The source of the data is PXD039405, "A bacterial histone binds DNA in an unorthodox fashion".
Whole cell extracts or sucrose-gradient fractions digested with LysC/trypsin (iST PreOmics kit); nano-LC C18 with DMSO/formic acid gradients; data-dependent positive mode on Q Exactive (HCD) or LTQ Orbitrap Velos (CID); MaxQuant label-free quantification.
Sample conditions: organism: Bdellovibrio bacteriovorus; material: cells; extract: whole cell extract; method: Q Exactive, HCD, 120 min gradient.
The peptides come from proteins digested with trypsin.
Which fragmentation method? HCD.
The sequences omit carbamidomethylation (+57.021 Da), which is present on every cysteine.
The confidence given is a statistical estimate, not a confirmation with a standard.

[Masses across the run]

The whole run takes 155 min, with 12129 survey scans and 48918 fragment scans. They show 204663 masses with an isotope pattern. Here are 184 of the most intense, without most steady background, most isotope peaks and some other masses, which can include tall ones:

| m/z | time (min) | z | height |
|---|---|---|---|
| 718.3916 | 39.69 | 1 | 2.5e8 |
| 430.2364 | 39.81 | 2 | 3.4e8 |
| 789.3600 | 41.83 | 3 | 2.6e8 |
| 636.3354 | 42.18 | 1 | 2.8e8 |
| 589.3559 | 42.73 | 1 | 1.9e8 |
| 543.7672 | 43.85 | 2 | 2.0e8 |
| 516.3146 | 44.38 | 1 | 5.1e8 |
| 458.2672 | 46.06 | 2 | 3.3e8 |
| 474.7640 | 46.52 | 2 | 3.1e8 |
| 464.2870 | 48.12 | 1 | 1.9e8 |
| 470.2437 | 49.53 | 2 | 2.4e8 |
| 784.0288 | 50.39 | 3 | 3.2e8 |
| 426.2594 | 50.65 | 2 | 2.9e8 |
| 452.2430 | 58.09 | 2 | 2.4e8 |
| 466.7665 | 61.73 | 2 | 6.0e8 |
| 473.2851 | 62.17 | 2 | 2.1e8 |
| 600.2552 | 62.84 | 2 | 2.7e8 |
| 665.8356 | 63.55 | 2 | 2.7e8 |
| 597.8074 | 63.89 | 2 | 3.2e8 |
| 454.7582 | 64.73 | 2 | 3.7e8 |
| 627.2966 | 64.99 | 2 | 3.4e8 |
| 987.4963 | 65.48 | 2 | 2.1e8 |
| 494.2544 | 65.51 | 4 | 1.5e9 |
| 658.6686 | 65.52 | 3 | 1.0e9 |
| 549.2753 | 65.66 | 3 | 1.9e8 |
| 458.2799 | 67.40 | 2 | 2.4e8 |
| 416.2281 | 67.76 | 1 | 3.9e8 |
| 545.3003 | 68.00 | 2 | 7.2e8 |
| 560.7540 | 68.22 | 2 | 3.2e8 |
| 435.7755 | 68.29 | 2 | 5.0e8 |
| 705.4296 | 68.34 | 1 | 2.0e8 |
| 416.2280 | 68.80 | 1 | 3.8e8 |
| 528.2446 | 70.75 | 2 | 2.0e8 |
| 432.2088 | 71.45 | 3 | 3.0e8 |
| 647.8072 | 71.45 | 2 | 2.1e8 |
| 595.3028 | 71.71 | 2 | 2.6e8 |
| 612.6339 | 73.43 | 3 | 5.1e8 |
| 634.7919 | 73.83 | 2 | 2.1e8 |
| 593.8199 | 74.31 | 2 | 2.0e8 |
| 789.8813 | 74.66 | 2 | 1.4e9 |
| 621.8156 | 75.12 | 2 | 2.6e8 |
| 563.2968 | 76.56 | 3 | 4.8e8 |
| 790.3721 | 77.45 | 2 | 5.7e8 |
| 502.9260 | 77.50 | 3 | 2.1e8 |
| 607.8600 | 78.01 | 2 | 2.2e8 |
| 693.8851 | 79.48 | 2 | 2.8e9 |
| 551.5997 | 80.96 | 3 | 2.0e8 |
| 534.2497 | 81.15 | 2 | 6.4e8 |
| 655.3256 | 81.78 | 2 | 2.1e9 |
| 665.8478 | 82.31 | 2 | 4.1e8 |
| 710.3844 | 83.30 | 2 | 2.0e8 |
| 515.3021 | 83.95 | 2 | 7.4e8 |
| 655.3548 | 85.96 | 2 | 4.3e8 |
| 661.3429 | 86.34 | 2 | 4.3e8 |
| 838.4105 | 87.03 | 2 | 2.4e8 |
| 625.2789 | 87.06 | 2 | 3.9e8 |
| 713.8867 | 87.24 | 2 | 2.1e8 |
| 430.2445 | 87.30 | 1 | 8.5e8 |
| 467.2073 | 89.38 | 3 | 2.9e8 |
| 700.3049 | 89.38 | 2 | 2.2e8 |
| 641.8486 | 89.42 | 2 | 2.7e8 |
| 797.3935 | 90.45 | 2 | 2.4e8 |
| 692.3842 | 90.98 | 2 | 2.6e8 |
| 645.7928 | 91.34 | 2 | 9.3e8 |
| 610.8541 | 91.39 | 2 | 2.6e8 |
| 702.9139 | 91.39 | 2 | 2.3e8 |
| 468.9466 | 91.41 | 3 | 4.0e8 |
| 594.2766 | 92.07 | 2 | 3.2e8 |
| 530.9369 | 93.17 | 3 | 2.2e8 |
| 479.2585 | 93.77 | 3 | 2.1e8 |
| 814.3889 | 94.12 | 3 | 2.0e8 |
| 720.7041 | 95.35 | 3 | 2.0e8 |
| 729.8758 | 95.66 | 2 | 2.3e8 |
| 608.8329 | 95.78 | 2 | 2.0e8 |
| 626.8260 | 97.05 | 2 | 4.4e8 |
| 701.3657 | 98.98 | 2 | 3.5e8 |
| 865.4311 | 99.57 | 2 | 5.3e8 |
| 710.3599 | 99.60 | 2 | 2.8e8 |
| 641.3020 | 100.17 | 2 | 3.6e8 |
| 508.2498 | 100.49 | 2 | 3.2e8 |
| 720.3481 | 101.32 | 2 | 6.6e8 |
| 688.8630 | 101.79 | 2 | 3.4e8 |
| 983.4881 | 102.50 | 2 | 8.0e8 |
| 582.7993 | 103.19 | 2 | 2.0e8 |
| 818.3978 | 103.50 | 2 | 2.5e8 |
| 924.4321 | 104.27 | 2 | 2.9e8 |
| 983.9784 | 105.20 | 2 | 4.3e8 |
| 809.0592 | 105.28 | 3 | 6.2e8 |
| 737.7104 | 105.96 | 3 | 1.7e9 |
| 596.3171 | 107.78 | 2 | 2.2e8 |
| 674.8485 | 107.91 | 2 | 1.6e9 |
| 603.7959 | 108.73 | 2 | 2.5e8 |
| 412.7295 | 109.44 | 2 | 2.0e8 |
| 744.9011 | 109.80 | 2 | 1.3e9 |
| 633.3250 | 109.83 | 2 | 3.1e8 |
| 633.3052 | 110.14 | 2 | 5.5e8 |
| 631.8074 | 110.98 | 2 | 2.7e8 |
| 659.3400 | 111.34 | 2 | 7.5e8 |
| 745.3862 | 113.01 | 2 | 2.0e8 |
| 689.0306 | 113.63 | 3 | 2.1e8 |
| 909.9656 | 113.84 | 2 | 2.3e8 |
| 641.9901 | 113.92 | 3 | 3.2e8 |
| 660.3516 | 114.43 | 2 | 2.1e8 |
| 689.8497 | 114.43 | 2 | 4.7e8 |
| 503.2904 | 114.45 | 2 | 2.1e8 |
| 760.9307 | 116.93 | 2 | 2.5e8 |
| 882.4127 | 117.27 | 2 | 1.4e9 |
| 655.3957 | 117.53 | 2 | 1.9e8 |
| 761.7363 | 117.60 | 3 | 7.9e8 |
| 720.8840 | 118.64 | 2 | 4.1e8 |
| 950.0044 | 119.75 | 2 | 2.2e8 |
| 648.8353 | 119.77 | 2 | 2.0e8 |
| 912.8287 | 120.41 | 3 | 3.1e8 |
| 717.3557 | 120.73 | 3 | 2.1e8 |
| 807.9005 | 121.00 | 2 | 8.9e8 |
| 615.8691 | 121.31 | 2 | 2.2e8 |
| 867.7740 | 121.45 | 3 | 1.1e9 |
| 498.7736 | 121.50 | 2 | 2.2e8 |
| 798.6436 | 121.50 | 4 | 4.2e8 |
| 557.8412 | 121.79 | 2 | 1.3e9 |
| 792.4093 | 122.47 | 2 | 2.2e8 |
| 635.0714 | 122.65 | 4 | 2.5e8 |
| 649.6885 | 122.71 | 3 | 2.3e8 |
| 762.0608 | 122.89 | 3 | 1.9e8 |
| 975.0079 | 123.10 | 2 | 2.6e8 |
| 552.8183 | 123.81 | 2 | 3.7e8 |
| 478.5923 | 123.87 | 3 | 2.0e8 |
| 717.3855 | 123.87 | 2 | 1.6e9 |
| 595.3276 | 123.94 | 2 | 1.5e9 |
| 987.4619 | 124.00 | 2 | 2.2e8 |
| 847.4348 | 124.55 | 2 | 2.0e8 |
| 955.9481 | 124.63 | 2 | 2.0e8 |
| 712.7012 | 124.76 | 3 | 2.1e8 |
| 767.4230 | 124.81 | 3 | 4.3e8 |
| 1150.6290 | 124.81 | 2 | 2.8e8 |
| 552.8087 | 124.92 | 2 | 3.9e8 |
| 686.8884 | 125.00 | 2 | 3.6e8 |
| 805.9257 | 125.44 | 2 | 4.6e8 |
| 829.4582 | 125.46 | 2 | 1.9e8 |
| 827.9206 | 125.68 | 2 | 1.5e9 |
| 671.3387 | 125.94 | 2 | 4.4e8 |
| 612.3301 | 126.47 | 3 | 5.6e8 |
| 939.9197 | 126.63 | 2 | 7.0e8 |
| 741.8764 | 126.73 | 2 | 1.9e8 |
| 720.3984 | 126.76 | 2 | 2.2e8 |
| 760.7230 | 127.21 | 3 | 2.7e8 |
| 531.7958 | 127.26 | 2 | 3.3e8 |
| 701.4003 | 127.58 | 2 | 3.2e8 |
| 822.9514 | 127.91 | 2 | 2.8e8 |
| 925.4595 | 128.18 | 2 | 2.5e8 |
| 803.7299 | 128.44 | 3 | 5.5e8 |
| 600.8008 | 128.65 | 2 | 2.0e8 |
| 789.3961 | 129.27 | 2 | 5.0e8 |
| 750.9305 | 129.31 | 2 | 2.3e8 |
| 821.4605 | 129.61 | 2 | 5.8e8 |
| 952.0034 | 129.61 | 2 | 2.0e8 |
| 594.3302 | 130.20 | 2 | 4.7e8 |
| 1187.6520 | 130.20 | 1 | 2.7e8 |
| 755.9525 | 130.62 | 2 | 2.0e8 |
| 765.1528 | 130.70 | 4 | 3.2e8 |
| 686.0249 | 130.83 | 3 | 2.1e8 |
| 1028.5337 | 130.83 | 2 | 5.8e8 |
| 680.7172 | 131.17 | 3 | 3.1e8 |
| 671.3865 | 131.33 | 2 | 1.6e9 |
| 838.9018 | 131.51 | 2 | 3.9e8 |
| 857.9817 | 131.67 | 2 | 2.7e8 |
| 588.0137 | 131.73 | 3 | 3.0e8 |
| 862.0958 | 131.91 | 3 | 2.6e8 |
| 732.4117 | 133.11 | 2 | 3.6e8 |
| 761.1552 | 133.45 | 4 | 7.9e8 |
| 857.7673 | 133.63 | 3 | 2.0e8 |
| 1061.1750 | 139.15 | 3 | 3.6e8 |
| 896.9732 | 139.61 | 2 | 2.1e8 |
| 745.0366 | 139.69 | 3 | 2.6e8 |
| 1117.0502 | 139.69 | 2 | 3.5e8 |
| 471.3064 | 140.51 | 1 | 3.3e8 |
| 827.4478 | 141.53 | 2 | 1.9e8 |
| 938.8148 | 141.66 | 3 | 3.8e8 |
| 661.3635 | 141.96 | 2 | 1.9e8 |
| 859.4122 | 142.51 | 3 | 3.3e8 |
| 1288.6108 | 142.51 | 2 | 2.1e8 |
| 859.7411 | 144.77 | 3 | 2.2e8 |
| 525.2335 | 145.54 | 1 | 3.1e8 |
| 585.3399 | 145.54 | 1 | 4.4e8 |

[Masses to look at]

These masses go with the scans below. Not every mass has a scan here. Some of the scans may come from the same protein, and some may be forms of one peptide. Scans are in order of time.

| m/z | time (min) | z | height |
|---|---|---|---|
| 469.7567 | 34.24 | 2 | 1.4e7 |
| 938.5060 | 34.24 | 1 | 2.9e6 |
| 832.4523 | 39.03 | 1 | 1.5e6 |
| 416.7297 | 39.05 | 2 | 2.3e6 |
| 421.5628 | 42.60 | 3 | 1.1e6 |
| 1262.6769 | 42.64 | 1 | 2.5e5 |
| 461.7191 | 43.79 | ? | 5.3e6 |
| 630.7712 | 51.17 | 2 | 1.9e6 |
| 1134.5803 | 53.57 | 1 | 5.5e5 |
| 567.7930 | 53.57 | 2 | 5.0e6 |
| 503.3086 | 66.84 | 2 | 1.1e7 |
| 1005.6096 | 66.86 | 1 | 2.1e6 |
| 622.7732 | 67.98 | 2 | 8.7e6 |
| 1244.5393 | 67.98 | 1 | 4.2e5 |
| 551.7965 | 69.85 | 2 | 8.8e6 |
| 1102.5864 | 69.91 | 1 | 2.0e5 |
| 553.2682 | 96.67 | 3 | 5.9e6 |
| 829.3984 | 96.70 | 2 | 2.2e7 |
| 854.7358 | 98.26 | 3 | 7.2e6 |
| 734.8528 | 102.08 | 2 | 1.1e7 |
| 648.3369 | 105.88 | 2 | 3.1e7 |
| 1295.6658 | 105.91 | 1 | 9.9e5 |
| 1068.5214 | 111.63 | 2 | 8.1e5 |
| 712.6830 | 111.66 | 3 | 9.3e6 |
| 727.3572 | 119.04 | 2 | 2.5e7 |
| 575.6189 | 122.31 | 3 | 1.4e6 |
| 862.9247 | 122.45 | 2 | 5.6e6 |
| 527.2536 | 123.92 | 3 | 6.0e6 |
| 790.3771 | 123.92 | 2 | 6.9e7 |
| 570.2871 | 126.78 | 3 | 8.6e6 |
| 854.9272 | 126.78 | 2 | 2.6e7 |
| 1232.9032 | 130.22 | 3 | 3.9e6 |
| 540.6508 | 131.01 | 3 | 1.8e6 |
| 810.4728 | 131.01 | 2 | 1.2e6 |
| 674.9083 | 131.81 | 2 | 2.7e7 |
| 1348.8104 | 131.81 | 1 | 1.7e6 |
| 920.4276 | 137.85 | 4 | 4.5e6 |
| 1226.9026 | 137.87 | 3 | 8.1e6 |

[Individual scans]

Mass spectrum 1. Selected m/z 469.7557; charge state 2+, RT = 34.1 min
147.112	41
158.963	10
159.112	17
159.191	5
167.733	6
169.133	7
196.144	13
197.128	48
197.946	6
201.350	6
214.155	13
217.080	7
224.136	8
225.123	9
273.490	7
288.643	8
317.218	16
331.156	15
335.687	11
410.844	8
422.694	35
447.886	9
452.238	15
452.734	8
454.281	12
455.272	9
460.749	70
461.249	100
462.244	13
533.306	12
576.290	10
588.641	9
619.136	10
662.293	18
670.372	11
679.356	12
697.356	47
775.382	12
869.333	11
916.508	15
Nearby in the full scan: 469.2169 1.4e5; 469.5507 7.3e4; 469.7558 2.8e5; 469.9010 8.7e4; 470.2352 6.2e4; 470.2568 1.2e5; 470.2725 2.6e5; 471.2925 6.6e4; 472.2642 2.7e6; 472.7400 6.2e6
Top candidate: QLENHGLK
Estimated probability: 95%
Close rivals: n/a
Explained peaks: {"y1": 147.11, "a2": 214.16, "b2-18": 224.14, "b2-17": 225.12, "y3": 317.22, "b6-18^2": 331.16, "y4": 454.28, "precursor-18^2": 460.75, "precursor-17^2": 461.25, "b6-17": 662.29, "y6-18": 679.36, "y6": 697.36, "b7-17": 775.38}

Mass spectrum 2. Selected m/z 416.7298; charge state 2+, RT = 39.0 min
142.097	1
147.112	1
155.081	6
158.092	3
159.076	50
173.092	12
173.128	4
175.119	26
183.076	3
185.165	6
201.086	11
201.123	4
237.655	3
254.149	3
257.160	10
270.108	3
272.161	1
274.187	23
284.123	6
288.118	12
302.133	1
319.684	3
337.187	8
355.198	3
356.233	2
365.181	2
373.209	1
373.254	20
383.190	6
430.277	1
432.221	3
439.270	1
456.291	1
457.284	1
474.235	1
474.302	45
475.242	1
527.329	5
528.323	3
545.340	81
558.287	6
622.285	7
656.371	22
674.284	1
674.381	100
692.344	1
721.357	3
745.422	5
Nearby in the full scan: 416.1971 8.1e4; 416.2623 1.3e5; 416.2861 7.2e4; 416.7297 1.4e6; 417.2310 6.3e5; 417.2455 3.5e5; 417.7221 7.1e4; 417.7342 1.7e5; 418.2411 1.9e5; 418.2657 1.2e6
Top candidate: SAEATVVR
Estimated probability: 99%
Close rivals: n/a
Explained peaks: {"int(AT-18)": 155.08, "y1-17": 158.09, "b2": 159.08, "int(AT)": 173.09, "int(TV-28)": 173.13, "y1": 175.12, "int(AE-18)": 183.08, "int(AE)": 201.09, "int(TV)": 201.12, "y4^2": 237.66, "int(ATV-18)": 254.15, "y2-17": 257.16, "b3-18": 270.11, "int(ATV)": 272.16, "y2": 274.19, "int(EAT-18)": 284.12, "b3": 288.12, "int(EAT)": 302.13, "y7^2": 373.21, "y3": 373.25, "y4-18": 456.29, "y4": 474.30, "y5-18": 527.33, "y5": 545.34, "y6-18": 656.37, "y6": 674.38, "y7": 745.42}

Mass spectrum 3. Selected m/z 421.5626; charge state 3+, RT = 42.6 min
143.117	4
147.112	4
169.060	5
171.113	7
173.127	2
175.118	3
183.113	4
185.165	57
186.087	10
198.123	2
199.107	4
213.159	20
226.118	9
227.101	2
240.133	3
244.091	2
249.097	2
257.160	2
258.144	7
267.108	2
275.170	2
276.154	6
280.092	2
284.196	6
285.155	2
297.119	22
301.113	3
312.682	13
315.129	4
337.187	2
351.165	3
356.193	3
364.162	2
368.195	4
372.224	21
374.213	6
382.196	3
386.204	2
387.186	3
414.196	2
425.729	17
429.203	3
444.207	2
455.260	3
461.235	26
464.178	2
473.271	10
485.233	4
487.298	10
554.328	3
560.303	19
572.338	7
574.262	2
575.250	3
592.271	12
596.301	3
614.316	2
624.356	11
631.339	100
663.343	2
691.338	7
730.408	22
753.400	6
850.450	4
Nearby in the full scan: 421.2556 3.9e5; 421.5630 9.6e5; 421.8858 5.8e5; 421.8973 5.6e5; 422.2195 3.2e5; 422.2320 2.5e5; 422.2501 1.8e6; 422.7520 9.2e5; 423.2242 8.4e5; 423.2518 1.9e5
Top candidate: KNEGYVVTPQK
Estimated probability: 99%
Close rivals: n/a
Explained peaks: {"y1": 147.11, "b2-17": 226.12, "y2-18": 257.16, "y2-17": 258.14, "y2": 275.17, "y3": 372.22, "y4-18": 455.26, "y4": 473.27, "y5-18": 554.33, "y5": 572.34, "b5-18": 574.26, "b5-17": 575.25, "b5": 592.27, "a6": 663.34, "b6": 691.34}
Probably co-isolated: EGQVPEHIQAR, charge 3, m/z 421.89; its peaks: y1 175.12, b3 315.13, y3 374.21, b4 414.20, y4 487.30, y5 624.36, y6 753.40, y7 850.45

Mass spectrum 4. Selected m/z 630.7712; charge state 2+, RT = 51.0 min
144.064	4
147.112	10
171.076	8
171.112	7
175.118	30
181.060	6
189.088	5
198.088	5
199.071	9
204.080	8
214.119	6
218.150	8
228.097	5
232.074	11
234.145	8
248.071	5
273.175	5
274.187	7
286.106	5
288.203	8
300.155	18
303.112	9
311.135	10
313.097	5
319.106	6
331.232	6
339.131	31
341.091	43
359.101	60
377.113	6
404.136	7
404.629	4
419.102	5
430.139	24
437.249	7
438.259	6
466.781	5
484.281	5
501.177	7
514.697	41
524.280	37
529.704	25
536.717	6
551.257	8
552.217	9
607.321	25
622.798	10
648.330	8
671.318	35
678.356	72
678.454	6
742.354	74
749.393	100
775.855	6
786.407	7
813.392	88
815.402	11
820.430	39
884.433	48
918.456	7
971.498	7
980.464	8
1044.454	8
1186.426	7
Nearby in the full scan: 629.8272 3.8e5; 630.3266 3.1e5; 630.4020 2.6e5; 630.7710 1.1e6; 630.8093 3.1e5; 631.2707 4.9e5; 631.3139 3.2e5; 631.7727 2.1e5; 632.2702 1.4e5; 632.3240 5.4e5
Top candidate: ESCAAAM[Oxidation]SYVR
Estimated probability: 99%
Close rivals: n/a
Explained peaks: {"y1": 175.12, "a2": 189.09, "b2-18": 199.07, "int(AAA)": 214.12, "y2": 274.19, "int(CAA)": 303.11, "int(SCA)": 319.11, "b3-18": 359.10, "b3": 377.11, "b4-18": 430.14, "y3": 437.25, "b5-18": 501.18, "y4": 524.28, "y5-64": 607.32, "y5": 671.32, "y6-64": 678.36, "y6": 742.35, "y7-64": 749.39, "y7": 813.39, "y8-64": 820.43, "y8": 884.43, "y9-64": 980.46, "y9": 1044.45}

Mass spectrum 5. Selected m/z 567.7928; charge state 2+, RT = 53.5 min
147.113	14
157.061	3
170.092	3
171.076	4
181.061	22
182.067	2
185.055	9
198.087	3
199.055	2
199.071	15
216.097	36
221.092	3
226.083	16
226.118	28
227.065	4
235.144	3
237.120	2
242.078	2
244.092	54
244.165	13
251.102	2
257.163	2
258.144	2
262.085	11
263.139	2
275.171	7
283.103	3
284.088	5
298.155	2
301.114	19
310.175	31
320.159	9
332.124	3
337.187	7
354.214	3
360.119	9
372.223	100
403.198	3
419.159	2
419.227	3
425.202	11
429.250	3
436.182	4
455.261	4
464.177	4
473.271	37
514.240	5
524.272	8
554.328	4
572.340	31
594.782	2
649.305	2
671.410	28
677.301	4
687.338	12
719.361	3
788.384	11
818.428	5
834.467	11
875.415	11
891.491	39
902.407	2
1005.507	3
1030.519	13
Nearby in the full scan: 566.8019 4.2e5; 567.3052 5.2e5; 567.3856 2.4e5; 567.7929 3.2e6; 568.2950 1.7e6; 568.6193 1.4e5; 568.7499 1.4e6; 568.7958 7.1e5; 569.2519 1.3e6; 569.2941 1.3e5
Against scan 3, the neutral mass is about 128.09 Da lighter. The peaks in common include scan 3's y1, y2, y3, y4 and y5. Moved by the same mass: that scan's b5 to 464.18 (b4 here).
Top candidate: NEGYVVTPQK
Estimated probability: 99%
Close rivals: n/a
Explained peaks: {"y1": 147.11, "a2": 216.10, "int(GY)": 221.09, "b2-18": 226.08, "int(PQ)": 226.12, "b2-17": 227.07, "int(YV-28)": 235.14, "b2": 244.09, "y2-17": 258.14, "int(YV)": 263.14, "y2": 275.17, "b3-18": 283.10, "b3-17": 284.09, "b3": 301.11, "int(GYV)": 320.16, "y3-18": 354.21, "y3": 372.22, "int(GYVV)": 419.23, "a4": 436.18, "y4-18": 455.26, "b4": 464.18, "y4": 473.27, "y5-18": 554.33, "y5": 572.34, "y6": 671.41, "y7": 834.47, "y8": 891.49}

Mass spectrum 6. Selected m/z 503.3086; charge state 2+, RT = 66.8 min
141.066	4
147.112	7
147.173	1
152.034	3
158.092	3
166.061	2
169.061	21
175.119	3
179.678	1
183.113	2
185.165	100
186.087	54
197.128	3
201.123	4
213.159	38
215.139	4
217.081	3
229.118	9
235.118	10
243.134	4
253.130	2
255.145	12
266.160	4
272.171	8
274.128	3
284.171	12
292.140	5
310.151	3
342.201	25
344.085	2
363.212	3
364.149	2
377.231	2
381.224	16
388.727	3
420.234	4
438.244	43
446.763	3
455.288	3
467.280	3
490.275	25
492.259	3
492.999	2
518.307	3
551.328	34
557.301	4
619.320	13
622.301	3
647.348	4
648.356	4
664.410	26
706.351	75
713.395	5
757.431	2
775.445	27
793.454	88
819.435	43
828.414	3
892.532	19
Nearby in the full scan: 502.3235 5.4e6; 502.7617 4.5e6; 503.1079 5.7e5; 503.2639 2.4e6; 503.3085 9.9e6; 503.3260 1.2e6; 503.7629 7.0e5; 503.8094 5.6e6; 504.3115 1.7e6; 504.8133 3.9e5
Top candidate: LVELLGPHK
Estimated probability: 99%
Close rivals: n/a
Explained peaks: {"y1": 147.11, "a2": 185.17, "int(VE-28)": 201.12, "b2": 213.16, "int(EL-28)": 215.14, "int(VE)": 229.12, "int(PH)": 235.12, "int(EL)": 243.13, "y2-18": 266.16, "y2": 284.17, "int(GPH)": 292.14, "b3": 342.20, "y3-18": 363.21, "y3": 381.22, "y4-18": 420.23, "y4": 438.24, "y8^2": 446.76, "b4": 455.29, "y5": 551.33, "y6": 664.41, "y7-18": 775.45, "y7": 793.45}
Probably co-isolated: GQISEFAPR, charge 2, m/z 502.76; its peaks: y1 175.12, b2 186.09, y2 272.17, y4 490.28, y5 619.32, y6 706.35, y7 819.44

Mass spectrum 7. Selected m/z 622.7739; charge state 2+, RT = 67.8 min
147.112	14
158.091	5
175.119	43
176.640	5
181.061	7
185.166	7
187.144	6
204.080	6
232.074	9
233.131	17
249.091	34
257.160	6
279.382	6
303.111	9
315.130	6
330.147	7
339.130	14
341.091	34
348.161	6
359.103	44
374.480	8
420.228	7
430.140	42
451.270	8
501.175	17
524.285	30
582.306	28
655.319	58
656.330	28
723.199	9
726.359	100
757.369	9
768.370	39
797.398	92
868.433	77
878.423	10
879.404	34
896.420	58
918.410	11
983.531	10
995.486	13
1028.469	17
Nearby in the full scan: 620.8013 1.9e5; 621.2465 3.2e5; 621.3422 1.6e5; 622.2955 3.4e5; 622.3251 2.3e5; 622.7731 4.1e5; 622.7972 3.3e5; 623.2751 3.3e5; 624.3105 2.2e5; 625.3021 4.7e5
Against scan 4, the neutral mass is about 15.99 Da lighter. Shared peaks include scan 4's y1 and y4. Shifted by that mass: scan 4's y5 to 655.32, y6 to 726.36, y7 to 797.40, y8 to 868.43, y9 to 1028.47.
Top candidate: ESCAAAMSYVR
Estimated probability: 99%
Close rivals: n/a
Explained peaks: {"y1-17": 158.09, "y1": 175.12, "int(CA-28)": 204.08, "int(CA)": 232.07, "y2-17": 257.16, "int(CAA)": 303.11, "b3-18": 359.10, "y3-17": 420.23, "b4-18": 430.14, "b5-18": 501.18, "y4": 524.29, "y5": 655.32, "y6": 726.36, "y7": 797.40, "y8": 868.43, "y9": 1028.47}

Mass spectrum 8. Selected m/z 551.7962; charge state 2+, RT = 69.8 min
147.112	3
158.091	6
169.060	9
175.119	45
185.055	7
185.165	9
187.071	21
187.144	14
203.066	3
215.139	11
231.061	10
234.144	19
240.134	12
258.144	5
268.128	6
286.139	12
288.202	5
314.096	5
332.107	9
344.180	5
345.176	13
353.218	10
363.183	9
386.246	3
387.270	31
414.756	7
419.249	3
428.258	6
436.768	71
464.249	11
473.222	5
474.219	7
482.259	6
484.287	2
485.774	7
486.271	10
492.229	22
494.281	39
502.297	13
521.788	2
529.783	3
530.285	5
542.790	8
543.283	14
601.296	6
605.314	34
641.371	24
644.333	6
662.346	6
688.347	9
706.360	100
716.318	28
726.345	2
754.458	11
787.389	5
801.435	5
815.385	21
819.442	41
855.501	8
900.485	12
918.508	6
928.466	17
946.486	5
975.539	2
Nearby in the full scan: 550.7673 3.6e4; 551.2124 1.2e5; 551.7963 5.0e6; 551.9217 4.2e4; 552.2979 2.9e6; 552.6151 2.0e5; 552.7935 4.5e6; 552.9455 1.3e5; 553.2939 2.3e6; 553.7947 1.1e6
Top candidate: DDTIRDVIR
Estimated probability: 99%
Close rivals: n/a
Explained peaks: {"y1-17": 158.09, "y1": 175.12, "int(TI-28)": 187.14, "a2": 203.07, "int(TI)": 215.14, "b2": 231.06, "y2": 288.20, "b3-18": 314.10, "b3": 332.11, "y6^2": 386.25, "y3": 387.27, "y7-17^2": 428.26, "y7^2": 436.77, "y4-18": 484.29, "y8^2": 494.28, "y4": 502.30, "precursor-18^2": 542.79, "precursor-17^2": 543.28, "b5": 601.30, "y5-17": 641.37, "b6": 716.32, "y6-17": 754.46, "a7": 787.39, "b7": 815.39, "y7-17": 855.50, "b8": 928.47}

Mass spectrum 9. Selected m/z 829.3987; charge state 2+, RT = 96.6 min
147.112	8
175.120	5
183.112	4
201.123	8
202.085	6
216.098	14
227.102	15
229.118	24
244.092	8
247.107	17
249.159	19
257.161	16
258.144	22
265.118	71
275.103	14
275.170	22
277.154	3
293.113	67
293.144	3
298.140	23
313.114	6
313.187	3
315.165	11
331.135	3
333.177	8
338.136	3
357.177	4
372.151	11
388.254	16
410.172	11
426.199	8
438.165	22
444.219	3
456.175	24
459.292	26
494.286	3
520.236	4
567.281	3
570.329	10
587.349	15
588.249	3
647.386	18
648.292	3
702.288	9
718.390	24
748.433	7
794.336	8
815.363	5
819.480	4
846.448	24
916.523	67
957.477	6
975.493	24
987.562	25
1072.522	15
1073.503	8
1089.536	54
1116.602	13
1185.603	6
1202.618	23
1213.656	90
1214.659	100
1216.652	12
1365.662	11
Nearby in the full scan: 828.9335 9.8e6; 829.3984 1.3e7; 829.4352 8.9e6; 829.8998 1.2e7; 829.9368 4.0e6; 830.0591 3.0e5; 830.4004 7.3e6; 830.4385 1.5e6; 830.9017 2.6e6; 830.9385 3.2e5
Top candidate: EYYLNEQMQAIQK
Estimated probability: 99%
Close rivals: n/a
Explained peaks: {"y1": 147.11, "int(NE-28)": 216.10, "int(NE)": 244.09, "int(YL-28)": 249.16, "y2-18": 257.16, "y2-17": 258.14, "a2": 265.12, "b2-18": 275.10, "y2": 275.17, "int(YL)": 277.15, "b2": 293.11, "int(QAI)": 313.19, "int(LNE)": 357.18, "int(NEQ)": 372.15, "y3": 388.25, "b3-18": 438.17, "b3": 456.18, "y4": 459.29, "int(YLNE)": 520.24, "y5-17": 570.33, "y5": 587.35, "y6": 718.39, "b6-18": 794.34, "y7": 846.45, "y8-18": 957.48, "y8": 975.49, "y9": 1089.54, "y10": 1202.62}

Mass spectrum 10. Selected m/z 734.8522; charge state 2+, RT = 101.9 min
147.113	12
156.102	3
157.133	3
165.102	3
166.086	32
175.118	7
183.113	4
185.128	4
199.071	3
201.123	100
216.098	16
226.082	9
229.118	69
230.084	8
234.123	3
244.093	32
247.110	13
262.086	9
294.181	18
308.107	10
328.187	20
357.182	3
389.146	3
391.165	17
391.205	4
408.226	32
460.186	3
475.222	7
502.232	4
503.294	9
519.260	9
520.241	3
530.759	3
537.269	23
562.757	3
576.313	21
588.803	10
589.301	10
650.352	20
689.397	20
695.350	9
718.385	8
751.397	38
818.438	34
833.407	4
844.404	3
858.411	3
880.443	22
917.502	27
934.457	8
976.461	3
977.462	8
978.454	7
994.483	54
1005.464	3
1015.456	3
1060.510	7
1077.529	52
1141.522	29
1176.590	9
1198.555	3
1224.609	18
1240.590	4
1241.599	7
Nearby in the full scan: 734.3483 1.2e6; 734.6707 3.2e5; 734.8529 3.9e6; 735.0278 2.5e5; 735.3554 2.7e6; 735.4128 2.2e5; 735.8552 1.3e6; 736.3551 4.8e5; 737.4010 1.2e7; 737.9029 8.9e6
Top candidate: DIVM[Oxidation]NETLENFK
Estimated probability: 99%
Close rivals: n/a
Explained peaks: {"y1": 147.11, "a2": 201.12, "int(NE-28)": 216.10, "int(NE-18)": 226.08, "b2": 229.12, "int(NE)": 244.09, "int(VM[Oxidation])": 247.11, "int(M[Oxidation]N)": 262.09, "y2": 294.18, "b3": 328.19, "int(ENF)": 391.17, "y3": 408.23, "b4": 475.22, "y4-18": 519.26, "y4-17": 520.24, "y4": 537.27, "y9-17^2": 562.76, "y5": 650.35, "y6": 751.40, "y7": 880.44, "y8-18": 976.46, "y8-17": 977.46, "y8": 994.48, "y9-64": 1077.53, "y9": 1141.52, "y10-64": 1176.59, "y10": 1240.59}

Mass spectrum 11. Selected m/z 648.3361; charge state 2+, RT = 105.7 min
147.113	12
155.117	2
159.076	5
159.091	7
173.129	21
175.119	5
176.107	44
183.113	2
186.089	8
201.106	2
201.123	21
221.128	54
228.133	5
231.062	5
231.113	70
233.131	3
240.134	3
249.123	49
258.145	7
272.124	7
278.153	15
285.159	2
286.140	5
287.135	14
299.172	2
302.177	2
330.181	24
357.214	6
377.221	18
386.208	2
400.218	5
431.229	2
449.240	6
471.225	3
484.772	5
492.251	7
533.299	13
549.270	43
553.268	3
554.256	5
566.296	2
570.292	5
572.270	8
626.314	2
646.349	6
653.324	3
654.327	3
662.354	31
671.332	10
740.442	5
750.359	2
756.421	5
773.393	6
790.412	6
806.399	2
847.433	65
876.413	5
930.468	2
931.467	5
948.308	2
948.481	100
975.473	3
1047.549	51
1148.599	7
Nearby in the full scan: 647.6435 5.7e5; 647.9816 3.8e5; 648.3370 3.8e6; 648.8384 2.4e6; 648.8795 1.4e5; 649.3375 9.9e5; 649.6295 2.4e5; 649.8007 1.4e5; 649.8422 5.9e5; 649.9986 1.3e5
Top candidate: FTVTGQLGDVMK
Estimated probability: 99%
Close rivals: n/a
Explained peaks: {"y1": 147.11, "int(TG)": 159.08, "int(TV-28)": 173.13, "int(TV-18)": 183.11, "int(GQ)": 186.09, "int(TV)": 201.12, "a2": 221.13, "b2-18": 231.11, "int(VTG-18)": 240.13, "b2": 249.12, "int(VTG)": 258.15, "int(GDV)": 272.12, "y2": 278.15, "int(LGD)": 286.14, "int(TGQ)": 287.14, "int(GQL)": 299.17, "b3-18": 330.18, "y3": 377.22, "int(TGQL)": 400.22, "b4-18": 431.23, "b4": 449.24, "y4": 492.25, "y5": 549.27, "y6": 662.35, "y7-17": 773.39, "y7": 790.41, "y8": 847.43, "y9-18": 930.47, "y9": 948.48, "y10": 1047.55, "y11": 1148.60}

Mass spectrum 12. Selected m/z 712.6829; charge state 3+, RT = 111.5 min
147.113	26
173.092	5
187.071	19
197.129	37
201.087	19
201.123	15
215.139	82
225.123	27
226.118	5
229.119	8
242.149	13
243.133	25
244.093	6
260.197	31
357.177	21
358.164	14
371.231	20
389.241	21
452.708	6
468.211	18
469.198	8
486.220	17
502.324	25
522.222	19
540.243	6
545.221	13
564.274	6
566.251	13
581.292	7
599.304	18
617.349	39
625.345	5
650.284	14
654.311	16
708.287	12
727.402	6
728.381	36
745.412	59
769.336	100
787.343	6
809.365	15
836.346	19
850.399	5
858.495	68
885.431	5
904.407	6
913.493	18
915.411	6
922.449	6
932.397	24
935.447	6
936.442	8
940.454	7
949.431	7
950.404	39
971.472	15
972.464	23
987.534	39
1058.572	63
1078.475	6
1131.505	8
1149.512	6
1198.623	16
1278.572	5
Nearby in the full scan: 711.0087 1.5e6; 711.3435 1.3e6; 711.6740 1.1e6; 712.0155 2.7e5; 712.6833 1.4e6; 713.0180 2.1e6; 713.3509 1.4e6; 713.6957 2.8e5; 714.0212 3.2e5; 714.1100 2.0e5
Top candidate: ELGEKDDYQAELQDLEIK
Estimated probability: 99%
Close rivals: n/a
Explained peaks: {"y1": 147.11, "int(AE-28)": 173.09, "int(GE)": 187.07, "int(AE)": 201.09, "int(DL-28)": 201.12, "a2": 215.14, "b2-18": 225.12, "int(DL)": 229.12, "int(LQ)": 242.15, "b2": 243.13, "int(QD)": 244.09, "y2": 260.20, "int(LQD)": 357.18, "y3-18": 371.23, "y3": 389.24, "int(ELQD)": 486.22, "y4": 502.32, "int(KDDY)": 522.22, "b10-18^2": 566.25, "y5": 617.35, "b6-18": 654.31, "y6-18": 727.40, "y6-17": 728.38, "y6": 745.41, "b7-18": 769.34, "b7": 787.34, "b14-17^2": 809.37, "y7": 858.50, "b8-18": 932.40, "b8": 950.40, "y8": 987.53, "y9": 1058.57, "b9": 1078.48, "b10-18": 1131.51, "b10": 1149.51, "b11": 1278.57}

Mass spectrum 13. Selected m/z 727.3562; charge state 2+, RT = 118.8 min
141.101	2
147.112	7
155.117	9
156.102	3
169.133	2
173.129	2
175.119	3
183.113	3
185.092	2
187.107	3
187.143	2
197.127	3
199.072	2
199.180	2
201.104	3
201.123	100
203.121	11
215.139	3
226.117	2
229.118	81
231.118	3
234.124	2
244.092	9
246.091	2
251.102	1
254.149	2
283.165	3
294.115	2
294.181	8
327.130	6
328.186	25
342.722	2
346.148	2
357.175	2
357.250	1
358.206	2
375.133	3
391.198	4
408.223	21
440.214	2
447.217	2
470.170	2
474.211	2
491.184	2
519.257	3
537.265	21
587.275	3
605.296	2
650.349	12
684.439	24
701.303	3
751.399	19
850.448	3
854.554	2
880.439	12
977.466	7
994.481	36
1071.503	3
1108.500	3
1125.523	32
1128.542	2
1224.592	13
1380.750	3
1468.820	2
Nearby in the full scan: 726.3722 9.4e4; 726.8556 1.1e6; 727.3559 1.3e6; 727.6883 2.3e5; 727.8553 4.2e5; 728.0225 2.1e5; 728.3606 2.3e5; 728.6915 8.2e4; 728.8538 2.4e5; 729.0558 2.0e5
Top candidate: DIVMNETLENFK isolated at M+1
Estimated probability: 99%
Close rivals: n/a
Explained peaks: {"y1": 147.11, "int(TL-28)": 187.14, "int(TL-18)": 197.13, "a2": 201.12, "int(VM-28)": 203.12, "int(TL)": 215.14, "b2": 229.12, "int(VM)": 231.12, "int(NE)": 244.09, "int(MN)": 246.09, "y2": 294.18, "b3": 328.19, "int(LEN)": 357.18, "int(MNE)": 375.13, "y3-17": 391.20, "y3": 408.22, "y4-18": 519.26, "y4": 537.27, "y5": 650.35, "y6": 751.40, "y7": 880.44, "y8": 994.48, "y9-17": 1108.50, "y9": 1125.52, "y10": 1224.59}

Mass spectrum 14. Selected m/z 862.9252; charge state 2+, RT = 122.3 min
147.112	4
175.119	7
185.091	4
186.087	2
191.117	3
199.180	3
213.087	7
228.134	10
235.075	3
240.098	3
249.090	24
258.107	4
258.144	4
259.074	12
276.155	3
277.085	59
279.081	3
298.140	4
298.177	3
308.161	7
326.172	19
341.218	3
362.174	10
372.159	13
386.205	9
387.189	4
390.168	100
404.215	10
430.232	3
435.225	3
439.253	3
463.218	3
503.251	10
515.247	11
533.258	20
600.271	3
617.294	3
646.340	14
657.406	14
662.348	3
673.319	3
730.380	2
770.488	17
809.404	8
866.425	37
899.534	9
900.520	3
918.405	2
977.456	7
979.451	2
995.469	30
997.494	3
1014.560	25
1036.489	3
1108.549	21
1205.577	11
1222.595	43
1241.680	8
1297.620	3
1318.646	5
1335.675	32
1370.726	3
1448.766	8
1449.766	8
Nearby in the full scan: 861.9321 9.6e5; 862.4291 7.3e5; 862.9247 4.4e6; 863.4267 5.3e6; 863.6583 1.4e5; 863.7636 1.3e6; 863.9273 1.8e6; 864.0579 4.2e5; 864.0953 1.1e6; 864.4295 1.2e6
Top candidate: M[Oxidation]EIINLEGYIEQEK
Estimated probability: 99%
Close rivals: n/a
Explained peaks: {"y1": 147.11, "b2-64": 213.09, "int(IN)": 228.13, "int(EQ-18)": 240.10, "a2": 249.09, "int(EQ)": 258.11, "y2-18": 258.14, "b2-18": 259.07, "y2": 276.16, "b2": 277.09, "b3-64": 326.17, "int(IIN)": 341.22, "a3": 362.17, "b3-18": 372.16, "y3-18": 386.21, "y3-17": 387.19, "b3": 390.17, "y3": 404.22, "b4-64": 439.25, "int(LEGY)": 463.22, "b4": 503.25, "y4-18": 515.25, "y4": 533.26, "b5-17": 600.27, "b5": 617.29, "y5": 646.34, "b6": 730.38, "y6": 809.40, "y7": 866.43, "y8-18": 977.46, "y8": 995.47, "y9": 1108.55, "y10-17": 1205.58, "y10": 1222.60, "y11-17": 1318.65, "y11": 1335.68, "y12": 1448.77, "y12+i": 1449.77}

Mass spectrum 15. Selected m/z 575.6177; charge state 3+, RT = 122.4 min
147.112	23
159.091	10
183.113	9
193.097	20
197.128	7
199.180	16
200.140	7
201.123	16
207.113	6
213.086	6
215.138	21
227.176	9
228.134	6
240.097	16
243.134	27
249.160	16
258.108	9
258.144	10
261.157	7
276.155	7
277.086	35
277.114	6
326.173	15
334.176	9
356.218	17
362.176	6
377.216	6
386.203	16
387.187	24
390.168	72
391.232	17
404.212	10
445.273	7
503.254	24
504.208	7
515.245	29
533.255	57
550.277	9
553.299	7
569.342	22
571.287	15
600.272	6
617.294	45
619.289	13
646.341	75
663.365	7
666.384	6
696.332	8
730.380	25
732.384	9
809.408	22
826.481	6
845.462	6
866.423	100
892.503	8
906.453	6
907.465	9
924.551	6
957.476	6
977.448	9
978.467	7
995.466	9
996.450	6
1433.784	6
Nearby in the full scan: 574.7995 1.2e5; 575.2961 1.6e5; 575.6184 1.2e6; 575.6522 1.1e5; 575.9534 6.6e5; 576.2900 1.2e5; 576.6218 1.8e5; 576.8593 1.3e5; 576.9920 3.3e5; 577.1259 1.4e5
Same neutral mass as scan 14, in a different charge state and at about the same time. Shared peaks include that scan's y1, y2, y3, y4, y5, y6, y7 and y8.
Top candidate: M[Oxidation]EIINLEGYIEQEK
Estimated probability: 99%
Close rivals: n/a
Explained peaks: {"y1": 147.11, "int(II-28)": 199.18, "int(IN-28)": 200.14, "b2-64": 213.09, "int(EI-28)": 215.14, "int(II)": 227.18, "int(IN)": 228.13, "int(EQ-18)": 240.10, "int(EI)": 243.13, "int(EQ)": 258.11, "y2-18": 258.14, "y2": 276.16, "b2": 277.09, "int(GYI)": 334.18, "int(EII)": 356.22, "a3": 362.18, "y3-18": 386.20, "y3-17": 387.19, "b3": 390.17, "y3": 404.21, "b4": 503.25, "y4-18": 515.25, "y4": 533.26, "b5-64": 553.30, "b5-17": 600.27, "b5": 617.29, "y5": 646.34, "b6-64": 666.38, "b6": 730.38, "y6": 809.41, "y7": 866.42, "y8-18": 977.45, "y8": 995.47}

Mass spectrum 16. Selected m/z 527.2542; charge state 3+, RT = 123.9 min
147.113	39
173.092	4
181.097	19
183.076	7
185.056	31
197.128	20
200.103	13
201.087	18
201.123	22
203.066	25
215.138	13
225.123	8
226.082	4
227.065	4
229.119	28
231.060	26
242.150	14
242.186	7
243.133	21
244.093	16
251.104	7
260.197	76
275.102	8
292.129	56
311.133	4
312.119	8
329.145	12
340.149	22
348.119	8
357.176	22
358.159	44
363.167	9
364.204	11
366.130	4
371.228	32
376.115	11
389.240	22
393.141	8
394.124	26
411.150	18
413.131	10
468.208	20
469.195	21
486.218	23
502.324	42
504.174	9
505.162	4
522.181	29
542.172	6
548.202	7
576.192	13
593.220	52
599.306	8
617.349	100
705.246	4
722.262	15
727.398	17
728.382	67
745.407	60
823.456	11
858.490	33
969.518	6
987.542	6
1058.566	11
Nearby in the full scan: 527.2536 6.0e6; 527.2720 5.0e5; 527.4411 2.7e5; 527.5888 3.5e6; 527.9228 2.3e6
Compared with scan 12, the neutral mass is about 556.29 Da lighter. Shared peaks include that scan's y2, y3, y4, y5, y6, y7, y8 and y9. Shifted by that mass: that scan's b7 to 231.06 (b2 here), b8 to 394.12 (b3 here), b9 to 522.18 (b4 here), b10 to 593.22 (b5 here).
Top candidate: DDYQAELQDLEIK
Estimated probability: 99%
Close rivals: n/a
Explained peaks: {"y1": 147.11, "int(AE-28)": 173.09, "int(AE-18)": 183.08, "int(QA)": 200.10, "int(AE)": 201.09, "int(DL-28)": 201.12, "a2": 203.07, "int(EL-28)": 215.14, "int(EL-18)": 225.12, "int(DL)": 229.12, "b2": 231.06, "int(LQ)": 242.15, "y2-18": 242.19, "int(EL)": 243.13, "int(QD)": 244.09, "y2": 260.20, "int(YQ)": 292.13, "int(QAE-18)": 311.13, "int(QAE)": 329.15, "int(DLE-18)": 340.15, "int(LQD)": 357.18, "int(DLE)": 358.16, "int(YQA)": 363.17, "y6-18^2": 364.20, "a3": 366.13, "y3-18": 371.23, "b3-18": 376.12, "y3": 389.24, "b3": 394.12, "int(ELQD)": 486.22, "y4": 502.32, "b4-18": 504.17, "b4-17": 505.16, "b4": 522.18, "b5-17": 576.19, "b5": 593.22, "y5": 617.35, "b6": 722.26, "y6-18": 727.40, "y6-17": 728.38, "y6": 745.41, "y7": 858.49, "y8-18": 969.52, "y8": 987.54, "y9": 1058.57}

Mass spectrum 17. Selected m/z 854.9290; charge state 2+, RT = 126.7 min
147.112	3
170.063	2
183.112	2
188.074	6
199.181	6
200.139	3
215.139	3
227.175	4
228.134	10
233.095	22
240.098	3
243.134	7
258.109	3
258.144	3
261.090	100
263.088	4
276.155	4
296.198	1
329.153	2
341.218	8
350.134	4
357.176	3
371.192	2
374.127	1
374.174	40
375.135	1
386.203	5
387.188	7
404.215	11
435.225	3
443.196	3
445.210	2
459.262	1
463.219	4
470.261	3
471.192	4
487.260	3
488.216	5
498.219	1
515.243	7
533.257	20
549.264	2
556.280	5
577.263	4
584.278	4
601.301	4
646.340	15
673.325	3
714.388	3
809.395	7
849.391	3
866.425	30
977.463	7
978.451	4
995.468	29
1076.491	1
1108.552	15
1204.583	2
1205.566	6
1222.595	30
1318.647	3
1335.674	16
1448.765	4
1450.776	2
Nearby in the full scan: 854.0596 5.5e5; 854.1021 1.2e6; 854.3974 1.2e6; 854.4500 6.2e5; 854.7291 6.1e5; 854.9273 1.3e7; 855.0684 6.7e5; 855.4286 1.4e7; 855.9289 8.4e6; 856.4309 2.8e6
Compared with scan 15, this peptide measures about 15.99 Da lighter. Recurring here: that scan's y1, y2, y3, y4, y5, y7 and y8. Moved by the same mass: that scan's b2 to 261.09, b3 to 374.17, b4 to 487.26, b5 to 601.30, b6 to 714.39.
Top candidate: MEIINLEGYIEQEK
Estimated probability: 99%
Close rivals: n/a
Explained peaks: {"y1": 147.11, "int(II-28)": 199.18, "int(IN-28)": 200.14, "int(EI-28)": 215.14, "int(II)": 227.18, "int(IN)": 228.13, "a2": 233.10, "int(EQ-18)": 240.10, "int(EI)": 243.13, "int(EQ)": 258.11, "y2-18": 258.14, "b2": 261.09, "y2": 276.16, "int(IIN)": 341.22, "int(EGY)": 350.13, "int(NLE)": 357.18, "int(IEQ)": 371.19, "b3": 374.17, "y3-18": 386.20, "y3-17": 387.19, "y3": 404.22, "a4": 459.26, "int(LEGY)": 463.22, "int(EIIN)": 470.26, "b4": 487.26, "y4-18": 515.24, "y4": 533.26, "b5-17": 584.28, "b5": 601.30, "y5": 646.34, "b6": 714.39, "y7-17": 849.39, "y7": 866.43, "y8-18": 977.46, "y8": 995.47, "y9": 1108.55, "y10-18": 1204.58, "y10-17": 1205.57, "y10": 1222.60, "y11-17": 1318.65, "y11": 1335.67, "y12": 1448.77}

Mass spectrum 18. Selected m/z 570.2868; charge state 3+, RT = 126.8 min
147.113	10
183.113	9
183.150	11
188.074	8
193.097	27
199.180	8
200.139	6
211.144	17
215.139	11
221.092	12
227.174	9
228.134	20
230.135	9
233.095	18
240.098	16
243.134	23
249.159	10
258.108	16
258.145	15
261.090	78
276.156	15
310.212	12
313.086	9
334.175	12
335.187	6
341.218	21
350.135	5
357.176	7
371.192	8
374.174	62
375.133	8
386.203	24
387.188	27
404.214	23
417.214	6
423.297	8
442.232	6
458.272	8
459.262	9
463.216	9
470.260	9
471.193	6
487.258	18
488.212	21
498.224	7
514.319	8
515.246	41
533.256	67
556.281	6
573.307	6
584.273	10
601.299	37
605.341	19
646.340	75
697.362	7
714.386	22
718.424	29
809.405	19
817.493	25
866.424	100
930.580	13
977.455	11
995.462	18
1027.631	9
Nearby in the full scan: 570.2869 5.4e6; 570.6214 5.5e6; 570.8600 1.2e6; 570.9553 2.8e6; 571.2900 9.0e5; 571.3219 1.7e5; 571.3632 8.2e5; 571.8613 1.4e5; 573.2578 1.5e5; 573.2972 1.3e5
Same neutral mass as scan 17, at another charge and at about the same time. Shared peaks include scan 17's b6, y1, y2, y3, y4, y5, y7 and y8.
Top candidate: MEIINLEGYIEQEK
Estimated probability: 99%
Close rivals: n/a
Explained peaks: {"y1": 147.11, "int(GY-28)": 193.10, "int(II-28)": 199.18, "int(IN-28)": 200.14, "int(EI-28)": 215.14, "int(GY)": 221.09, "int(II)": 227.17, "int(IN)": 228.13, "a2": 233.10, "int(EQ-18)": 240.10, "int(EI)": 243.13, "int(EQ)": 258.11, "y2-18": 258.15, "b2": 261.09, "y2": 276.16, "int(GYI)": 334.18, "int(IIN)": 341.22, "int(EGY)": 350.14, "int(NLE)": 357.18, "int(IEQ)": 371.19, "b3": 374.17, "y3-18": 386.20, "y3-17": 387.19, "y3": 404.21, "a4": 459.26, "int(LEGY)": 463.22, "int(EIIN)": 470.26, "b4": 487.26, "y4-18": 515.25, "y4": 533.26, "a5": 573.31, "b5-17": 584.27, "b5": 601.30, "y5": 646.34, "b6-17": 697.36, "b6": 714.39, "y6": 809.41, "y7": 866.42, "y8-18": 977.46, "y8": 995.46}

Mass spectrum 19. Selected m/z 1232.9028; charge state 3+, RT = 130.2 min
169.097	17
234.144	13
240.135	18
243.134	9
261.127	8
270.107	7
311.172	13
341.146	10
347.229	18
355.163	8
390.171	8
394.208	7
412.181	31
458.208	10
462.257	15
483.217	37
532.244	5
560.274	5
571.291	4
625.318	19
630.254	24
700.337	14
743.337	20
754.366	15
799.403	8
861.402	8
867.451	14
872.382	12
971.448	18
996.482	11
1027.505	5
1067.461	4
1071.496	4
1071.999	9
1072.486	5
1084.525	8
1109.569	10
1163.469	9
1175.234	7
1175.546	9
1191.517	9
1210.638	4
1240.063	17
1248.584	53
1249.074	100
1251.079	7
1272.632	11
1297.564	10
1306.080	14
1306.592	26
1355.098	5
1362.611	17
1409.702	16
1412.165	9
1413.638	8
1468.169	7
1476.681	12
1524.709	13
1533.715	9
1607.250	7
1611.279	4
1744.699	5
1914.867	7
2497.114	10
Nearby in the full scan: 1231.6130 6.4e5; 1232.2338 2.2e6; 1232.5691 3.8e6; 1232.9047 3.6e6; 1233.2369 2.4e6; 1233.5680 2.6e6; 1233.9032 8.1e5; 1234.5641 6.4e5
Top candidate: GDPAAAM[Oxidation]LEVLDPEQNNNFQDHYLELEYDLSK isolated at M+2
Estimated probability: 98%
Close rivals: n/a
Explained peaks: {"int(PA)": 169.10, "y2": 234.14, "int(PAA)": 240.14, "int(LE)": 243.13, "int(M[Oxidation]L)": 261.13, "b3": 270.11, "int(PAAA)": 311.17, "b4": 341.15, "y3": 347.23, "int(PEQ)": 355.16, "int(M[Oxidation]LE)": 390.17, "b5": 412.18, "int(PAAAM[Oxidation])": 458.21, "y4": 462.26, "b6": 483.22, "int(PAAAM[Oxidation]L)": 571.29, "y5": 625.32, "b7": 630.25, "b8": 743.34, "y6": 754.37, "y7": 867.45, "b9": 872.38, "b10": 971.45, "y8": 996.48, "y17^2": 1071.50, "y17^2+i": 1072.00, "b11": 1084.53, "y9": 1109.57, "y19-17^2": 1191.52, "y20-17^2": 1240.06, "y20^2": 1248.58, "y10": 1272.63, "y21-17^2": 1297.56, "y21^2": 1306.08, "y21^2+i": 1306.59, "y22^2": 1362.61, "y11": 1409.70, "y23^2": 1412.17, "y24-17^2": 1468.17, "y24^2": 1476.68, "y12": 1524.71}

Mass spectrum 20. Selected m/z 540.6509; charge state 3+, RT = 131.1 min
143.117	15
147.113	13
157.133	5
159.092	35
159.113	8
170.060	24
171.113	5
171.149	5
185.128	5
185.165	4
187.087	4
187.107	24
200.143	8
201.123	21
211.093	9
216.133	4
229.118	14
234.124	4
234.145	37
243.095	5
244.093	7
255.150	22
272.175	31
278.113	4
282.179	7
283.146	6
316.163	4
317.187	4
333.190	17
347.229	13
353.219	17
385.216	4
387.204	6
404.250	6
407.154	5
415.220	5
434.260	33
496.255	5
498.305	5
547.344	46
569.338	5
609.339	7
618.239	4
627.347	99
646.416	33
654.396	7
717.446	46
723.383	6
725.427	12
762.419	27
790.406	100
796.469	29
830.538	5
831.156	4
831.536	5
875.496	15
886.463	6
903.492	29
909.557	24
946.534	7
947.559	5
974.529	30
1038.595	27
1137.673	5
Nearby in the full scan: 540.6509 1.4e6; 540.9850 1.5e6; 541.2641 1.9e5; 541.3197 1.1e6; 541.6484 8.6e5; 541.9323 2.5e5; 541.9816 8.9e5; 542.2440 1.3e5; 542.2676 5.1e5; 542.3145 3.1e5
Top candidate: DRILEYLAVLSISK
Estimated probability: 99%
Close rivals: n/a
Explained peaks: {"int(AV-28)": 143.12, "y1": 147.11, "int(LA-28)": 157.13, "int(AV)": 171.11, "int(LA)": 185.13, "int(LS)": 201.12, "y2-18": 216.13, "y2": 234.15, "y3": 347.23, "b3": 385.22, "y4": 434.26, "b4": 498.31, "y5": 547.34, "b5-18": 609.34, "b5": 627.35, "y6": 646.42, "y7": 717.45, "a6": 762.42, "b6": 790.41, "y8": 830.54, "a7": 875.50, "b7-17": 886.46, "b7": 903.49, "a8": 946.53, "b8": 974.53}

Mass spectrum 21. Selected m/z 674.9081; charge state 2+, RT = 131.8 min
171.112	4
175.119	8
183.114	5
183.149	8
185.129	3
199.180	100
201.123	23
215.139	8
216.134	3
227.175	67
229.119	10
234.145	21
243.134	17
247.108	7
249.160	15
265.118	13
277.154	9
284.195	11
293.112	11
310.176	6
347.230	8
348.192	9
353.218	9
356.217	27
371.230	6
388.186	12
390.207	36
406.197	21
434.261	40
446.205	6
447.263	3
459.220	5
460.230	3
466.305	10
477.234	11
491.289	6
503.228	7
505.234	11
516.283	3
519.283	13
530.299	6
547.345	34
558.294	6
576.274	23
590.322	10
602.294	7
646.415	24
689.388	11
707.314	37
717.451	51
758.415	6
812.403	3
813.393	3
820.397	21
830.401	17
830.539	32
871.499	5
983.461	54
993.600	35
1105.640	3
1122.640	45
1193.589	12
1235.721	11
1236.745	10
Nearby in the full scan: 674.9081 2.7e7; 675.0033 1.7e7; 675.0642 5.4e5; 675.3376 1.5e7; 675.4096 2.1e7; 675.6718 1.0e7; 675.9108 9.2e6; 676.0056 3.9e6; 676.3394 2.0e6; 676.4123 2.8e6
Compared with scan 20, this peptide measures about 271.13 Da lighter. Shared peaks include scan 20's y2, y3, y4, y5, y6, y7 and y8. Shifted by that mass: that scan's b4 to 227.18 (b2 here), b5 to 356.22 (b3 here), b6 to 519.28 (b4 here).
Top candidate: ILEYLAVLSISK
Estimated probability: 99%
Close rivals: n/a
Explained peaks: {"int(AV)": 171.11, "int(LS-18)": 183.11, "int(LA)": 185.13, "a2": 199.18, "int(LS)": 201.12, "int(LE-28)": 215.14, "y2-18": 216.13, "b2": 227.18, "y2": 234.15, "int(LE)": 243.13, "int(YL-28)": 249.16, "int(EY-28)": 265.12, "int(YL)": 277.15, "int(LAV)": 284.20, "int(EY)": 293.11, "y3": 347.23, "int(YLA)": 348.19, "b3": 356.22, "int(AVLS)": 371.23, "int(LEY-18)": 388.19, "int(LEY)": 406.20, "y4": 434.26, "int(YLAV)": 447.26, "int(EYLA)": 477.23, "a4": 491.29, "b4": 519.28, "y5": 547.35, "y6": 646.42, "y7": 717.45, "y8": 830.54, "y9": 993.60, "y10": 1122.64, "y11": 1235.72}
Probably co-isolated: EVVGPSFNPIYIMADSGAR, charge 3, m/z 675.01; its peaks: y1 175.12, b2 229.12, y4 390.21, y5 505.23, y6 576.27, y7 707.31, y8 820.40, b8 830.40, y9 983.46

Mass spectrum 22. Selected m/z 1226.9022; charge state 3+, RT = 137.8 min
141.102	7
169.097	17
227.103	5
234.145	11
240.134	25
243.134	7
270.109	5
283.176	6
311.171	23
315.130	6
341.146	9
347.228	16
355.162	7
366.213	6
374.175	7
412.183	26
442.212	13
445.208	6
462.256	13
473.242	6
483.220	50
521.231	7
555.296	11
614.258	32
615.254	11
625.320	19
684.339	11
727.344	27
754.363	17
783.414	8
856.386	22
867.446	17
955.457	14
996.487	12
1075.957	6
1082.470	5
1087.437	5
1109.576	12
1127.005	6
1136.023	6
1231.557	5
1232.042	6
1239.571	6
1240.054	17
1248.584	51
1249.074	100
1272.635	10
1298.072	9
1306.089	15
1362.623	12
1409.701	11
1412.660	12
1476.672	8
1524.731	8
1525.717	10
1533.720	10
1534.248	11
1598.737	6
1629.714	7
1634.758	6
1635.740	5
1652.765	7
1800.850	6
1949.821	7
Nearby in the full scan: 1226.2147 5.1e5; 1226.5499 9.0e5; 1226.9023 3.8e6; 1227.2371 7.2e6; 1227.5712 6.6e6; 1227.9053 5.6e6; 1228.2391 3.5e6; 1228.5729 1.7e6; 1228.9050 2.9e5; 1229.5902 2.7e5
Top candidate: GDPAAAMLEVLDPEQNNNFQDHYLELEYDLSK
Estimated probability: 99%
Close rivals: n/a
Explained peaks: {"int(PA-28)": 141.10, "int(PA)": 169.10, "int(PE)": 227.10, "y2": 234.15, "int(PAA)": 240.13, "int(LE)": 243.13, "b3": 270.11, "int(PAAA)": 311.17, "b4": 341.15, "y3": 347.23, "int(PEQ)": 355.16, "int(MLE)": 374.18, "b5": 412.18, "int(PAAAM)": 442.21, "int(AMLE)": 445.21, "y4": 462.26, "int(MLEV)": 473.24, "b6": 483.22, "y9^2": 555.30, "b7": 614.26, "y5": 625.32, "b8": 727.34, "y6": 754.36, "b9": 856.39, "y7": 867.45, "b10": 955.46, "y8": 996.49, "y9": 1109.58, "y18-17^2": 1127.01, "y20-18^2": 1239.57, "y20-17^2": 1240.05, "y10": 1272.64, "y21^2": 1306.09, "y22^2": 1362.62, "y11": 1409.70, "y24^2": 1476.67, "y12": 1524.73, "y26^2": 1598.74, "y13-17": 1635.74, "y13": 1652.77}

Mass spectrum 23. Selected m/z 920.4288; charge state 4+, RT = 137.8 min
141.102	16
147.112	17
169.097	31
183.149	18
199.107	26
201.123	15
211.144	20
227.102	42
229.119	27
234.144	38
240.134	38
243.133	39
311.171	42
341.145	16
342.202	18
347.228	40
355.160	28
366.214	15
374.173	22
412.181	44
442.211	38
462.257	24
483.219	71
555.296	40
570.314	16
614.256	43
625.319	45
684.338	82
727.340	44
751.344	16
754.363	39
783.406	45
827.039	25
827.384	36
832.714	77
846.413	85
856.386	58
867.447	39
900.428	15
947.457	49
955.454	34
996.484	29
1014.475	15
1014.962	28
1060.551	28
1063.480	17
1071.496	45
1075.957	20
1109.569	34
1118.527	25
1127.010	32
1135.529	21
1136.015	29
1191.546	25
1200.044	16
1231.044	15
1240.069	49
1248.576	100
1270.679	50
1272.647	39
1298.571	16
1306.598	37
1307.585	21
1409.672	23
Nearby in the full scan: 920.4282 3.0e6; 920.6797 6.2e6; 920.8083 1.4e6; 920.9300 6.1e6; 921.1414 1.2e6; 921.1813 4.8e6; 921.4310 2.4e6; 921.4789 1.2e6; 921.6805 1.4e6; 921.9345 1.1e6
The same neutral mass as scan 22, in a different charge state and at about the same time. The peaks in common include that scan's y4, y5, y6, y7, y8, y9, y9^2 and y10.
Top candidate: GDPAAAMLEVLDPEQNNNFQDHYLELEYDLSK
Estimated probability: 99%
Close rivals: n/a
Explained peaks: {"int(PA-28)": 141.10, "y1": 147.11, "int(PA)": 169.10, "int(PE-28)": 199.11, "int(LS)": 201.12, "int(PE)": 227.10, "int(EV)": 229.12, "y2": 234.14, "int(PAA)": 240.13, "int(LE)": 243.13, "int(PAAA)": 311.17, "b4": 341.15, "int(LEV)": 342.20, "y3": 347.23, "int(PEQ)": 355.16, "int(MLE)": 374.17, "b5": 412.18, "int(PAAAM)": 442.21, "y4": 462.26, "b6": 483.22, "y9^2": 555.30, "b7": 614.26, "y5": 625.32, "b8": 727.34, "y6": 754.36, "y20^3": 832.71, "b9": 856.39, "y7": 867.45, "y14^2": 900.43, "b10": 955.45, "y8": 996.48, "y16^2": 1014.48, "y17^2": 1071.50, "y9": 1109.57, "y18-17^2": 1127.01, "y18^2": 1135.53, "y19-17^2": 1191.55, "y19^2": 1200.04, "y20-17^2": 1240.07, "y20^2": 1248.58, "y10": 1272.65, "b14": 1409.67}

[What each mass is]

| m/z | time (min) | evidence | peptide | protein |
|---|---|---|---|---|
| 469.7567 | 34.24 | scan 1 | QLENHGLK | lon |
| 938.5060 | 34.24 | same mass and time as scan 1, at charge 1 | QLENHGLK | lon |
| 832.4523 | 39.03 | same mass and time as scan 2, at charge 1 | SAEATVVR | lon |
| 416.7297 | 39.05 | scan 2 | SAEATVVR | lon |
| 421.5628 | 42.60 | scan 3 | KNEGYVVTPQK | lon |
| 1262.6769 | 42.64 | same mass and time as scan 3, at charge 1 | KNEGYVVTPQK | lon |
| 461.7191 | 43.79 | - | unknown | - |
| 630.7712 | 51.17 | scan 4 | ESCAAAM[Oxidation]SYVR | lon |
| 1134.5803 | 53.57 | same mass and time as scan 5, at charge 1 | NEGYVVTPQK | lon |
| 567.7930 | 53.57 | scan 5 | NEGYVVTPQK | lon |
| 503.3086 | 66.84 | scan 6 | LVELLGPHK | lon |
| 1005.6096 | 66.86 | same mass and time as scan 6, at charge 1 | LVELLGPHK | lon |
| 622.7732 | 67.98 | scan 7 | ESCAAAMSYVR | lon |
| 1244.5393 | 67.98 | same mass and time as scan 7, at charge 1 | ESCAAAMSYVR | lon |
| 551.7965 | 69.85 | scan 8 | DDTIRDVIR | lon |
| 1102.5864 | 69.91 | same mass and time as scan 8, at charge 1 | DDTIRDVIR | lon |
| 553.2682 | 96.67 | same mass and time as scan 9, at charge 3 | EYYLNEQMQAIQK | lon |
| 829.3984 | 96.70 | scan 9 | EYYLNEQMQAIQK | lon |
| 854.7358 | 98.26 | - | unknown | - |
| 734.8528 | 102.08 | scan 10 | DIVM[Oxidation]NETLENFK | lon |
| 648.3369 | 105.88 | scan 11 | FTVTGQLGDVMK | lon |
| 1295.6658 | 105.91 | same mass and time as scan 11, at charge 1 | FTVTGQLGDVMK | lon |
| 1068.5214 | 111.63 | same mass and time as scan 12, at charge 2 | ELGEKDDYQAELQDLEIK | lon |
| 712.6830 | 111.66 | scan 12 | ELGEKDDYQAELQDLEIK | lon |
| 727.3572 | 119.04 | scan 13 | DIVMNETLENFK isolated at M+1 | lon |
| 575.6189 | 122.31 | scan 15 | M[Oxidation]EIINLEGYIEQEK | lon |
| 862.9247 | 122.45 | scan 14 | M[Oxidation]EIINLEGYIEQEK | lon |
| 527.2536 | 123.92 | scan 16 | DDYQAELQDLEIK | lon |
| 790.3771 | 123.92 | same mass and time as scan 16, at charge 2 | DDYQAELQDLEIK | lon |
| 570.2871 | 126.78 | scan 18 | MEIINLEGYIEQEK | lon |
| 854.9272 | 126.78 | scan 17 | MEIINLEGYIEQEK | lon |
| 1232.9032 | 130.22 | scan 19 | GDPAAAM[Oxidation]LEVLDPEQNNNFQDHYLELEYDLSK isolated at M+2 | lon |
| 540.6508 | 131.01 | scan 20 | DRILEYLAVLSISK | lon |
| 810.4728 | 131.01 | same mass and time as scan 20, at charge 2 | DRILEYLAVLSISK | lon |
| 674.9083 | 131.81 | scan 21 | ILEYLAVLSISK | lon |
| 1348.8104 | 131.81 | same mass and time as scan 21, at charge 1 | ILEYLAVLSISK | lon |
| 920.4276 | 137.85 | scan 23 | GDPAAAMLEVLDPEQNNNFQDHYLELEYDLSK | lon |
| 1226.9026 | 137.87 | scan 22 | GDPAAAMLEVLDPEQNNNFQDHYLELEYDLSK | lon |

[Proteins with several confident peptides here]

- Scans 1, 2, 3, 4, 5, 6, 7, 8, 9, 10, 11, 12, 13, 14, 15, 16, 17, 18, 19, 20, 21, 22 and 23: 16 peptides of Lon protease (lon, Q6MH16). These scans cover residues 225-255, 283-290, 330-343, 432-463, 484-497, 509-516, 524-532, 557-568, 593-612 and 653-675 of its 831 residues.